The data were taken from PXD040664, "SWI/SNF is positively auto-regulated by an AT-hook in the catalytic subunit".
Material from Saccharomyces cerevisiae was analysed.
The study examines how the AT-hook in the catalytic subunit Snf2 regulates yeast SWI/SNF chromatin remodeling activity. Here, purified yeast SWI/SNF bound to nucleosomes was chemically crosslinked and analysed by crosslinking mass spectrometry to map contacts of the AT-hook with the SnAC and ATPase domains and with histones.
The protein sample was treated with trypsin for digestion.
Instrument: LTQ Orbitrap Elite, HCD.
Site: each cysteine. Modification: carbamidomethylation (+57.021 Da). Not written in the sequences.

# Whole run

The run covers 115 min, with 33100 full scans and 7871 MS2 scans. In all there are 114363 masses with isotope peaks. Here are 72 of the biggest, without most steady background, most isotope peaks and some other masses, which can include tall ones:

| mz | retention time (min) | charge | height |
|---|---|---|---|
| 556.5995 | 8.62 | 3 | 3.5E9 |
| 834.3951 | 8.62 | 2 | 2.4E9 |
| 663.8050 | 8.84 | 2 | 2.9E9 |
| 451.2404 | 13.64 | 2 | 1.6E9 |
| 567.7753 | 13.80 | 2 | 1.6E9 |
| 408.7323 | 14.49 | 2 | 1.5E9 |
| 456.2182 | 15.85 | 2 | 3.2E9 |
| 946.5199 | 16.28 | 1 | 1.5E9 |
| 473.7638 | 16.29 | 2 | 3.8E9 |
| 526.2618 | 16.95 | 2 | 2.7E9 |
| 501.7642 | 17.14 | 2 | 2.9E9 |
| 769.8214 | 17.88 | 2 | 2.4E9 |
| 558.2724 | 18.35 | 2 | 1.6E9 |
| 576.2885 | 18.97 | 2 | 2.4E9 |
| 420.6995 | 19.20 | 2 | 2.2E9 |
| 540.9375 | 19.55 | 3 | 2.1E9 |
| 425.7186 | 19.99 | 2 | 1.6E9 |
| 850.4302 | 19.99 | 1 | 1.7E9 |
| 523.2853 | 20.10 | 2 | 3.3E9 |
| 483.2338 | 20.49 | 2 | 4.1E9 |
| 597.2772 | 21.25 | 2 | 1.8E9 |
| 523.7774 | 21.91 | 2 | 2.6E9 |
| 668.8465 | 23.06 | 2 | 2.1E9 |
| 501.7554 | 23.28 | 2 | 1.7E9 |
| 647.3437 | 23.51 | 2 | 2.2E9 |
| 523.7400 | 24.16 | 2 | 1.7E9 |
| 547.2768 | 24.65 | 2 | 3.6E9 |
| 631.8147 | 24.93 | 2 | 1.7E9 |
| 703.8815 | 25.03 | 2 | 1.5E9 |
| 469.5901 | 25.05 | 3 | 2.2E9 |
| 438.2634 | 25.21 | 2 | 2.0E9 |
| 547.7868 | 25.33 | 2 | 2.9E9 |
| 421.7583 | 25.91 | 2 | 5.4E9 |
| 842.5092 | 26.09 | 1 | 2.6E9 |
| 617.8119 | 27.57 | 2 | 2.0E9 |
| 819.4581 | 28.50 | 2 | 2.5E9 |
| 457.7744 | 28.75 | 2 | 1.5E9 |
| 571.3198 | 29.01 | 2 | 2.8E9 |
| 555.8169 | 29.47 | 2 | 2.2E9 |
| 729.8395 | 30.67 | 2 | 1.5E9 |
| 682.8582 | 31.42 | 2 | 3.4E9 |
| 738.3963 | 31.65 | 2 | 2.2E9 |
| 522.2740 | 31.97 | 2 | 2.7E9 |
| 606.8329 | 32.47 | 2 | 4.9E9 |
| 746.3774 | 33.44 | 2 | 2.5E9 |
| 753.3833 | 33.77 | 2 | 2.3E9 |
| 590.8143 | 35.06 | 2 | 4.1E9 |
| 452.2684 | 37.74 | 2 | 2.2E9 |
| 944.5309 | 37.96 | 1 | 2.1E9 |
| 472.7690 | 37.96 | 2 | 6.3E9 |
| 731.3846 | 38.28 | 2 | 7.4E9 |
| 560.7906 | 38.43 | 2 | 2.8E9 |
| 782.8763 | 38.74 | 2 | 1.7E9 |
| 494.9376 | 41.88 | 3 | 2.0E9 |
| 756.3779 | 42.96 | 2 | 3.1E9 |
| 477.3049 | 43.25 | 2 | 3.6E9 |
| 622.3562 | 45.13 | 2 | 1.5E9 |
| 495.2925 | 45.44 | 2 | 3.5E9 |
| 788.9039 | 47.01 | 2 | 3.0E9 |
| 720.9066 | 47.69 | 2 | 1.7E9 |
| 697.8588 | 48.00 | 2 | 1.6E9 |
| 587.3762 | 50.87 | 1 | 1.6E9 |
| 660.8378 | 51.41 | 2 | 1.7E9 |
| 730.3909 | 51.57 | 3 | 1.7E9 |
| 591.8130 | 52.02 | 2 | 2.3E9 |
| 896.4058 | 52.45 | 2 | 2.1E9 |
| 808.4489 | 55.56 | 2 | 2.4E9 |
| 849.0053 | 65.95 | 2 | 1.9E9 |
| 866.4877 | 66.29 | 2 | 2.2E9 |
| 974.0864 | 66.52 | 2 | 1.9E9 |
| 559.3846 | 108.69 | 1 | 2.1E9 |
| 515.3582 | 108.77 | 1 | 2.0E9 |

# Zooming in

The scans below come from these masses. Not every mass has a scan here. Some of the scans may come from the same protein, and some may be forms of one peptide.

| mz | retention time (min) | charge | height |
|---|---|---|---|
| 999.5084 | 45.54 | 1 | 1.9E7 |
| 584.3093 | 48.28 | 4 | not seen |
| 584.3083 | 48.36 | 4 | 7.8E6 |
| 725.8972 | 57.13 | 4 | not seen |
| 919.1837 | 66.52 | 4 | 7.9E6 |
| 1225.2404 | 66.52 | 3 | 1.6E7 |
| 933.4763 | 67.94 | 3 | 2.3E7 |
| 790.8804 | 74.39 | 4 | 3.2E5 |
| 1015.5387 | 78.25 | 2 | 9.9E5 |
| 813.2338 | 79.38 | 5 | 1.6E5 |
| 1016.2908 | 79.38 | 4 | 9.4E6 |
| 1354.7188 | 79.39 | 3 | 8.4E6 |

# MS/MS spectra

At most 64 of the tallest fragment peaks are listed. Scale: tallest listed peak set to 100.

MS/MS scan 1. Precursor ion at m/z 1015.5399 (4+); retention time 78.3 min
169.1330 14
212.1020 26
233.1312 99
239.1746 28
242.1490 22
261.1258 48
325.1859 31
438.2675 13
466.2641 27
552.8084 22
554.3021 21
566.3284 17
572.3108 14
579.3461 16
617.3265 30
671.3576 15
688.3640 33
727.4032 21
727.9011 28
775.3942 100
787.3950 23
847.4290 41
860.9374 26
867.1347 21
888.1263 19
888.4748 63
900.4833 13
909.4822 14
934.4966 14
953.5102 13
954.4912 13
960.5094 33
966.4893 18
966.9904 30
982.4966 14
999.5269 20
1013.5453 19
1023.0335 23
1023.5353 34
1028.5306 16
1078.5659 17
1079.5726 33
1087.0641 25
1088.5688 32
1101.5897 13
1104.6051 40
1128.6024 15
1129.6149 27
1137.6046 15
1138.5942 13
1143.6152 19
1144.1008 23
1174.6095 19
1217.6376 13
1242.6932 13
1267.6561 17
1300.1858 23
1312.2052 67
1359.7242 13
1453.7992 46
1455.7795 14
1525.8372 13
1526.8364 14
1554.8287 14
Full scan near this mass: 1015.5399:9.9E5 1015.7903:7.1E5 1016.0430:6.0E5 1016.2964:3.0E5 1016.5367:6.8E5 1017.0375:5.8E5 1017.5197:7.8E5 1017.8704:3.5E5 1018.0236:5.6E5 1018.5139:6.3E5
Leading candidate: SRMLPTITLDDVYRPAAESKIFTPNLLQISAAELER, probable
Matched peaks: 617.3265 = y5; 688.3640 = y6 +A; 775.3942 = y7 +S; 888.4748 = y8 +I; 1129.6149 = y10 +LQ; 1242.6932 = y11 +L; 1453.7992 = y13 +PN; 727.4032 = y13++; 1554.8287 = y14 +T; 900.4833 = b8; 1128.6024 = b10 +LD; 999.5269 = y9-NH3; 325.1859 = PNL internal; 438.2675 = PNLL internal; 566.3284 = PNLLQ internal; 727.9011 = y13++ iso1

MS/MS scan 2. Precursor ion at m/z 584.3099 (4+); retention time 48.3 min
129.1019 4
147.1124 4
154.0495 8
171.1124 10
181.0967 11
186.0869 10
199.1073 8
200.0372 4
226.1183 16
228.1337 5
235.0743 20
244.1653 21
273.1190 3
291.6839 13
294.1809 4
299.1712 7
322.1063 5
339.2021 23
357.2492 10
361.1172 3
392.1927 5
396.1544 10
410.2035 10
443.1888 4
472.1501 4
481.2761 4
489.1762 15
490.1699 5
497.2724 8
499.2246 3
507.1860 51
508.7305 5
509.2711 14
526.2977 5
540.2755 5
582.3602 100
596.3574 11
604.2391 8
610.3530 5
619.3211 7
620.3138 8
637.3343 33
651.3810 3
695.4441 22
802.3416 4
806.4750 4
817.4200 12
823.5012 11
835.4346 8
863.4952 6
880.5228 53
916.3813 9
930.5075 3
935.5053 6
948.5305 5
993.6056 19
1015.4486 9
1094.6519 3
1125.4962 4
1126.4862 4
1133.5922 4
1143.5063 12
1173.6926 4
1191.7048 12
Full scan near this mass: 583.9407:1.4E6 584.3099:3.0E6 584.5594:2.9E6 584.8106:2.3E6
Leading candidate: SM[Oxidation]SGQPPTNVQPTIGQLPQLPK, confident
Matched peaks: 147.1124 = y1 +K; 244.1653 = y2 +P; 357.2492 = y3 +L; 582.3602 = y5 +PQ; 291.6839 = y5++; 695.4441 = y6 +L; 823.5012 = y7 +Q; 880.5228 = y8 +G; 993.6056 = y9 +I; 1094.6519 = y10 +T; 1191.7048 = y11 +P; 596.3574 = y11++; 235.0743 = b2 +SM[Oxidation]; 322.1063 = b3 +S; 507.1860 = b5 +GQ; 604.2391 = b6 +P; 802.3416 = b8 +PT; 916.3813 = b9 +N; 1015.4486 = b10 +V; 1143.5063 = b11 +Q; 129.1019 = y1-H2O; 806.4750 = y7-NH3; 863.4952 = y8-NH3; 1173.6926 = y11-H2O; 651.3810 = y12-H2O++; 361.1172 = b4-H2O; 443.1888 = b5-CH4SO; 489.1762 = b5-H2O; 1125.4962 = b11-H2O; 1126.4862 = b11-NH3; 171.1124 = IG internal; 181.0967 = PT-H2O internal; 186.0869 = GQ internal; 199.1073 = PT internal; 226.1183 = QP internal; 228.1337 = VQ internal; 273.1190 = SGQ internal; 299.1712 = IGQ internal; 339.2021 = QLP internal; 410.2035 = PPTN internal; 497.2724 = PTIGQ internal; 509.2711 = PPTNV internal; 540.2755 = PTNVQ internal; 610.3530 = PTIGQL internal

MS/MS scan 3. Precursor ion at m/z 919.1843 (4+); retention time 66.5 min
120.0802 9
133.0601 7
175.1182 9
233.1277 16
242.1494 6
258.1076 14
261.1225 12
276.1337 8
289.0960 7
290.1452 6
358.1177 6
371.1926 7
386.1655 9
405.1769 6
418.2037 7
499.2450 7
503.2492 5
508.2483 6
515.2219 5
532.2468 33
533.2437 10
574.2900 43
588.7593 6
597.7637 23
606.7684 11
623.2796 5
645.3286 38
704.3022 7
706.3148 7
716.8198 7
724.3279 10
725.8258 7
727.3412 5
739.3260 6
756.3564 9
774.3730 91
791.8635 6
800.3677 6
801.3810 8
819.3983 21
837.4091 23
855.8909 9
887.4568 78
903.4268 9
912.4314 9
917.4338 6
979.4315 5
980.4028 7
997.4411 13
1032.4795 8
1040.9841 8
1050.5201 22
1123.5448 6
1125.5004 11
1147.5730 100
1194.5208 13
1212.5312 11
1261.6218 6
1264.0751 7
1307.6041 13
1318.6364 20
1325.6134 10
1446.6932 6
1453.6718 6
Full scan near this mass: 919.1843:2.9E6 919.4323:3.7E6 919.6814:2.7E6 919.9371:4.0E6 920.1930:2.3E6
Leading candidate: EQHIDTICQSIQEQIQEFQGNPYIELNQDR, confident
Matched peaks: 175.1182 = y1 +R; 290.1452 = y2 +D; 418.2037 = y3 +Q; 532.2468 = y4 +N; 645.3286 = y5 +L; 774.3730 = y6 +E; 887.4568 = y7 +I; 1050.5201 = y8 +Y; 1147.5730 = y9 +P; 574.2900 = y9++; 1261.6218 = y10 +N; 1318.6364 = y11 +G; 1446.6932 = y12 +Q; 258.1076 = b2 +EQ; 508.2483 = b4 +HI; 623.2796 = b5 +D; 724.3279 = b6 +T; 837.4091 = b7 +I; 997.4411 = b8 +C; 1125.5004 = b9 +Q; 1212.5312 = b10 +S; 606.7684 = b10++; 1325.6134 = b11 +I; 1453.6718 = b12 +Q; 727.3412 = b12++; 791.8635 = b13++ +E; 855.8909 = b14++ +Q; 912.4314 = b15++ +I; 1040.9841 = b17++ +QE; 1264.0751 = b21++; 515.2219 = y4-NH3; 756.3564 = y6-H2O; 706.3148 = b6-H2O; 819.3983 = b7-H2O; 979.4315 = b8-H2O; 1194.5208 = b10-H2O; 597.7637 = b10-H2O++; 1307.6041 = b11-H2O; 903.4268 = b15-H2O++; 233.1277 = PY-CO internal; 242.1494 = IQ internal; 261.1225 = PY internal; 276.1337 = FQ internal; 289.0960 = CQ internal; 371.1926 = IQE internal; 386.1655 = QEQ internal; 405.1769 = QEF internal; 503.2492 = PYIE internal; 120.0802 = imm F

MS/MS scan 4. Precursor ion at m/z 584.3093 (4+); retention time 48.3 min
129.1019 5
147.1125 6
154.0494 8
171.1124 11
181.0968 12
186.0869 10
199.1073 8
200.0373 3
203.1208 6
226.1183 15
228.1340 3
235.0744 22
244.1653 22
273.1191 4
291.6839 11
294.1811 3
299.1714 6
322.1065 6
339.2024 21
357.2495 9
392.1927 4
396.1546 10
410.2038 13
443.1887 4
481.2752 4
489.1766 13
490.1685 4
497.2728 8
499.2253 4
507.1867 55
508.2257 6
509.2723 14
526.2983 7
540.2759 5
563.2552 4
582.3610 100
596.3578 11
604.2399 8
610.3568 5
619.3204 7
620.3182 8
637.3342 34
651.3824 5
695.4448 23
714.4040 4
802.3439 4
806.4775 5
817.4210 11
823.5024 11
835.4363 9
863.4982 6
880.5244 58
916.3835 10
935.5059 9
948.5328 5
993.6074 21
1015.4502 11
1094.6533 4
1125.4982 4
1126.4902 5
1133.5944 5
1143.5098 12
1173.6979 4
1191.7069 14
Same precursor as scan 2 and at about the same time. Shared peaks include that scan's y5++, y6, y7, y8, y9, y10, y11 and y11++.
Leading candidate: SM[Oxidation]SGQPPTNVQPTIGQLPQLPK, confident
Matched peaks: 147.1125 = y1 +K; 244.1653 = y2 +P; 357.2495 = y3 +L; 582.3610 = y5 +PQ; 291.6839 = y5++; 695.4448 = y6 +L; 823.5024 = y7 +Q; 880.5244 = y8 +G; 993.6074 = y9 +I; 1094.6533 = y10 +T; 1191.7069 = y11 +P; 596.3578 = y11++; 235.0744 = b2 +SM[Oxidation]; 322.1065 = b3 +S; 507.1867 = b5 +GQ; 604.2399 = b6 +P; 802.3439 = b8 +PT; 916.3835 = b9 +N; 1015.4502 = b10 +V; 1143.5098 = b11 +Q; 129.1019 = y1-H2O; 806.4775 = y7-NH3; 863.4982 = y8-NH3; 1173.6979 = y11-H2O; 651.3824 = y12-H2O++; 443.1887 = b5-CH4SO; 489.1766 = b5-H2O; 1125.4982 = b11-H2O; 1126.4902 = b11-NH3; 171.1124 = IG internal; 181.0968 = PT-H2O internal; 186.0869 = GQ internal; 199.1073 = PT internal; 226.1183 = QP internal; 228.1340 = VQ internal; 273.1191 = SGQ internal; 299.1714 = IGQ internal; 339.2024 = QLP internal; 410.2038 = PPTN internal; 497.2728 = PTIGQ internal; 509.2723 = PPTNV internal; 540.2759 = PTNVQ internal; 610.3568 = PTIGQL internal; 637.3342 = PPTNVQ internal

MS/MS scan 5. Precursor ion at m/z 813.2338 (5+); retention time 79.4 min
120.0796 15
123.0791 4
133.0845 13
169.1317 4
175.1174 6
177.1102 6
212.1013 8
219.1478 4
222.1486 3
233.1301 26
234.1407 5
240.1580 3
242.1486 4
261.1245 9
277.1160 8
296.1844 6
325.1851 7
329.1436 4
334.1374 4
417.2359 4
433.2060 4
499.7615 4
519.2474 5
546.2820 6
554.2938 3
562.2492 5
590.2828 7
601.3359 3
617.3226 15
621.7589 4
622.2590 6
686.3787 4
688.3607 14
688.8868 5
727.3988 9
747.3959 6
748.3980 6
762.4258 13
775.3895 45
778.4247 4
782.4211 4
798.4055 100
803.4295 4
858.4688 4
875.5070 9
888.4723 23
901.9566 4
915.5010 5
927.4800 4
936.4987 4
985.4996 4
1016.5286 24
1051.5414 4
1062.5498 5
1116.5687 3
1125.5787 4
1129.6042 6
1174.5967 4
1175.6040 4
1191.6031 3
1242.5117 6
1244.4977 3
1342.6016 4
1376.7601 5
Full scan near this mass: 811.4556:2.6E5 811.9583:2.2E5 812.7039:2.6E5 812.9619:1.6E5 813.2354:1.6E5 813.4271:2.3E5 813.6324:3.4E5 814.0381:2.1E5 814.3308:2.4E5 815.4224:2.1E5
Leading candidate: SRMLPTITLDDVYRPAAESKIFTPNLLQISAAELER with an M+3 precursor, likely; alternatively SRMLPTITLDDVYRPAAESKIFTPN[Deamidated]LLQISAAELER with an M+2 precursor, unlikely
Matched peaks, assuming the first: 175.1174 = y1 +R; 417.2359 = y3 +LE; 546.2820 = y4 +E; 617.3226 = y5 +A; 688.3607 = y6 +A; 775.3895 = y7 +S; 888.4723 = y8 +I; 1016.5286 = y9 +Q; 1129.6042 = y10 +L; 727.3988 = y13++ +PNL; 499.7615 = y9-H2O++; 782.4211 = b7-NH3; 325.1851 = PNL internal; 120.0796 = imm F

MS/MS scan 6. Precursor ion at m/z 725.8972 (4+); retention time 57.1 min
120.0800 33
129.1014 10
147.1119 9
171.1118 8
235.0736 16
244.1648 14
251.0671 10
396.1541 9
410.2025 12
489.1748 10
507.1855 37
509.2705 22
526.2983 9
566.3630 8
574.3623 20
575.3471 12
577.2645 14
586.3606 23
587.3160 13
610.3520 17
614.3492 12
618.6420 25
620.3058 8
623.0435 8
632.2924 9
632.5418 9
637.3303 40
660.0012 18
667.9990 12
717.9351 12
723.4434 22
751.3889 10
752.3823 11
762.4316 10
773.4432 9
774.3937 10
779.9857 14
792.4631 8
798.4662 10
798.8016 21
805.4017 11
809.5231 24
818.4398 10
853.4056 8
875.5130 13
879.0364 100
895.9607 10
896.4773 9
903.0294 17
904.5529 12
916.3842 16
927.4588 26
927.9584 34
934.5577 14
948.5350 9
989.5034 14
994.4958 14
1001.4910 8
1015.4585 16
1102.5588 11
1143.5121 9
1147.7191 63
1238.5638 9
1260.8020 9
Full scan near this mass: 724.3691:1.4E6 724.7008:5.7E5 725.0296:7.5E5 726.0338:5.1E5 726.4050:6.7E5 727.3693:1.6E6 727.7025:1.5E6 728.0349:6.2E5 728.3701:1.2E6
Leading candidate: SM[Oxidation]SGQPPTNVQPTIGQLPQLPKLNLPK with an M+1 precursor, probable
Matched peaks: 147.1119 = y1 +K; 244.1648 = y2 +P; 809.5231 = y7; 1147.7191 = y10 +PQL; 574.3623 = y10++; 1260.8020 = y11 +L; 723.4434 = y13++ +GQ; 779.9857 = y14++ +I; 879.0364 = y16++ +PT; 586.3606 = y16+++; 798.4662 = y22+++; 235.0736 = b2 +SM[Oxidation]; 507.1855 = b5 +SGQ; 916.3842 = b9; 1015.4585 = b10 +V; 1143.5121 = b11 +Q; 129.1014 = y1-H2O; 934.5577 = y17-NH3++; 489.1748 = b5-H2O; 171.1118 = IG internal; 410.2025 = PPTN internal; 509.2705 = PPTNV internal; 566.3630 = PKLNL internal; 610.3520 = PTIGQL internal; 637.3303 = PPTNVQ internal; 798.8016 = y22+++ iso1

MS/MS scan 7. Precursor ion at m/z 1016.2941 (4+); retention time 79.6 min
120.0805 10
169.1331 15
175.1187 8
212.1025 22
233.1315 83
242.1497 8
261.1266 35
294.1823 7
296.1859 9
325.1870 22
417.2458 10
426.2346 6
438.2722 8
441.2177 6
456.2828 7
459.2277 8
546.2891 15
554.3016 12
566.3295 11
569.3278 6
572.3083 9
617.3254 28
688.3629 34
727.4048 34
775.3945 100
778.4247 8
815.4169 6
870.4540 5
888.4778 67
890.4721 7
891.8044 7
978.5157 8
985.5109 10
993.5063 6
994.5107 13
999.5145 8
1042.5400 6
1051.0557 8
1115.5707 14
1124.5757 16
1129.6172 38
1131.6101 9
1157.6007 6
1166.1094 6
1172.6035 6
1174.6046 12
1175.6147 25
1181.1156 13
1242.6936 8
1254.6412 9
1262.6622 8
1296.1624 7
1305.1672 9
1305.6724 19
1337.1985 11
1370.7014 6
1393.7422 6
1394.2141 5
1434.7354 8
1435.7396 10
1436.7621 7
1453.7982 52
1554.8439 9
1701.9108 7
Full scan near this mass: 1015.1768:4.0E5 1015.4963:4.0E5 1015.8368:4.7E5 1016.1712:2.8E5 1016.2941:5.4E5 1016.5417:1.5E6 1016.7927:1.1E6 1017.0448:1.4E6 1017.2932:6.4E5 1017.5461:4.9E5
Leading candidate: SRMLPTITLDDVYRPAAESKIFTPNLLQISAAELER with an M+3 precursor, probable
Matched peaks: 175.1187 = y1 +R; 417.2458 = y3 +LE; 546.2891 = y4 +E; 617.3254 = y5 +A; 688.3629 = y6 +A; 775.3945 = y7 +S; 888.4778 = y8 +I; 1129.6172 = y10 +LQ; 1242.6936 = y11 +L; 1453.7982 = y13 +PN; 727.4048 = y13++; 1554.8439 = y14 +T; 1701.9108 = y15 +F; 999.5145 = y9-NH3; 1436.7621 = y13-NH3; 212.1025 = PN internal; 242.1497 = LQ internal; 325.1870 = PNL internal; 426.2346 = TPNL internal; 438.2722 = PNLL internal; 566.3295 = PNLLQ internal; 120.0805 = imm F

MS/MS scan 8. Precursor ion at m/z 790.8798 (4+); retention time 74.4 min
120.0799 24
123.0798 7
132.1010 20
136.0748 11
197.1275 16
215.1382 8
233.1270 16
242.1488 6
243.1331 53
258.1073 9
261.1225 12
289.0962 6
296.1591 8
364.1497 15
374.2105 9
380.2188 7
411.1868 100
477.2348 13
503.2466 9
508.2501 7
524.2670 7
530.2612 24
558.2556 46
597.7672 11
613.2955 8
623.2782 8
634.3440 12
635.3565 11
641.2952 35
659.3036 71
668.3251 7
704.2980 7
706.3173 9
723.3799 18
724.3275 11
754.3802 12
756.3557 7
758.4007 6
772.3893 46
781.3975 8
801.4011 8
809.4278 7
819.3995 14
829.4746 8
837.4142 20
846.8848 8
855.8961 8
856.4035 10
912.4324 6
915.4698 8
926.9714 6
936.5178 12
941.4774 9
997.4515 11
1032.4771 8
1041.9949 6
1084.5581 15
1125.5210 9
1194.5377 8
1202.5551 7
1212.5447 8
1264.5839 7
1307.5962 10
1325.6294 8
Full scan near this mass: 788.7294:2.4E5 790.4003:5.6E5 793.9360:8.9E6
Relative to scan 3, this peptide measures about 513.22 Da lighter. The peaks in common include that scan's b6, b7, b8, b9, b10, b11, b14++ and b15++. Shifted by that mass: that scan's y9 to 634.3440 (y5 here).
Leading candidate: EQHIDTICQSIQEQIQEFQGNPYIEL, confident
Matched peaks: 132.1010 = y1 +L; 634.3440 = y5; 258.1073 = b2 +EQ; 508.2501 = b4 +HI; 623.2782 = b5 +D; 724.3275 = b6 +T; 837.4142 = b7 +I; 997.4515 = b8 +C; 1125.5210 = b9 +Q; 1212.5447 = b10 +S; 1325.6294 = b11 +I; 855.8961 = b14++ +QEQ; 912.4324 = b15++ +I; 243.1331 = y2-H2O; 915.4698 = y8-H2O; 706.3173 = b6-H2O; 819.3995 = b7-H2O; 1194.5377 = b10-H2O; 597.7672 = b10-H2O++; 1307.5962 = b11-H2O; 846.8848 = b14-H2O++; 1032.4771 = b17-NH3++; 374.2105 = PYI internal; 120.0799 = imm F; 136.0748 = imm Y; 856.4035 = b14++ iso1

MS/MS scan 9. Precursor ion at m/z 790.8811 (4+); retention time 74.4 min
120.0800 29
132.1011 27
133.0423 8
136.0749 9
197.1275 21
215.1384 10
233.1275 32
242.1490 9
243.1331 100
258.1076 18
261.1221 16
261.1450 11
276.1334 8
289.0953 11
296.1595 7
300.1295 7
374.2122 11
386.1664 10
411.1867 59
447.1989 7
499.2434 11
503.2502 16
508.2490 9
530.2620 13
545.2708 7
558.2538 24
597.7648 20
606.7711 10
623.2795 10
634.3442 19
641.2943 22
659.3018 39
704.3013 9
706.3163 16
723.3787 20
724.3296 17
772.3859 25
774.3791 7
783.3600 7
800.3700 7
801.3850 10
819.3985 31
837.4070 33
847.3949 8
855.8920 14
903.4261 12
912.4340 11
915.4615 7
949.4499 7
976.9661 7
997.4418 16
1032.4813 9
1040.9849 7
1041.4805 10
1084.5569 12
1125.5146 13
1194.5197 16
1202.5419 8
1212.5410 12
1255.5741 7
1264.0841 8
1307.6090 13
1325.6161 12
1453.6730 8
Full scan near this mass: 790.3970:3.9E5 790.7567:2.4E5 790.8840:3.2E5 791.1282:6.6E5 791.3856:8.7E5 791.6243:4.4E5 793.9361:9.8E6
Same precursor as scan 8 and at about the same time. Recurring here: that scan's b7, b8, b10, b11, b14++, b15++, y1 and y5.
Leading candidate: EQHIDTICQSIQEQIQEFQGNPYIEL, confident
Matched peaks: 132.1011 = y1 +L; 261.1450 = y2 +E; 634.3442 = y5 +PYI; 258.1076 = b2 +EQ; 508.2490 = b4 +HI; 623.2795 = b5 +D; 724.3296 = b6 +T; 837.4070 = b7 +I; 997.4418 = b8 +C; 1212.5410 = b10 +QS; 606.7711 = b10++; 1325.6161 = b11 +I; 1453.6730 = b12 +Q; 855.8920 = b14++ +EQ; 912.4340 = b15++ +I; 1040.9849 = b17++ +QE; 1264.0841 = b21++; 243.1331 = y2-H2O; 915.4615 = y8-H2O; 706.3163 = b6-H2O; 819.3985 = b7-H2O; 1194.5197 = b10-H2O; 597.7648 = b10-H2O++; 1307.6090 = b11-H2O; 903.4261 = b15-H2O++; 1032.4813 = b17-NH3++; 1255.5741 = b21-NH3++; 197.1275 = TI-H2O internal; 215.1384 = TI internal; 233.1275 = PY-CO internal; 242.1490 = IQ internal; 261.1221 = PY internal; 276.1334 = FQ internal; 289.0953 = CQ internal; 300.1295 = QGN internal; 386.1664 = QEQ internal; 447.1989 = FQGN internal; 503.2502 = PYIE internal; 120.0800 = imm F; 133.0423 = imm C(cam); 136.0749 = imm Y; 1041.4805 = b17++ iso1

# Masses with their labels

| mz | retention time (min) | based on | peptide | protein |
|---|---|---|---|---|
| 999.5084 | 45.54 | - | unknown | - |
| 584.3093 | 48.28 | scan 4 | SM[Oxidation]SGQPPTNVQPTIGQLPQLPK | SNF5 |
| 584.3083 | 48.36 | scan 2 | SM[Oxidation]SGQPPTNVQPTIGQLPQLPK | SNF5 |
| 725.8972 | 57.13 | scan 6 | SM[Oxidation]SGQPPTNVQPTIGQLPQLPKLNLPK with an M+1 precursor | SNF5 |
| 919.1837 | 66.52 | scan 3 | EQHIDTICQSIQEQIQEFQGNPYIELNQDR | SNF5 |
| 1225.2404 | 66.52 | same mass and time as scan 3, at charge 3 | EQHIDTICQSIQEQIQEFQGNPYIELNQDR | SNF5 |
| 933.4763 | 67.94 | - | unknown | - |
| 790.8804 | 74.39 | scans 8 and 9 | EQHIDTICQSIQEQIQEFQGNPYIEL | SNF5 |
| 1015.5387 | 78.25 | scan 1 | SRMLPTITLDDVYRPAAESKIFTPNLLQISAAELER | SNF5 |
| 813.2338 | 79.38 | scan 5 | SRMLPTITLDDVYRPAAESKIFTPNLLQISAAELER with an M+3 precursor (uncertain) | SNF5 |
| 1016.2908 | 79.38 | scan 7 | SRMLPTITLDDVYRPAAESKIFTPNLLQISAAELER with an M+3 precursor | SNF5 |
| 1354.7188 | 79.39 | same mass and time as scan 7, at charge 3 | SRMLPTITLDDVYRPAAESKIFTPNLLQISAAELER with an M+3 precursor | SNF5 |

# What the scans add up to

- Scans 1, 2, 3, 4, 5, 6, 7, 8 and 9: 5 peptides of SWI/SNF chromatin-remodeling complex subunit SNF5 (SNF5, P18480). These scans cover residues 282-308, 507-536 and 627-662 of its 905 residues.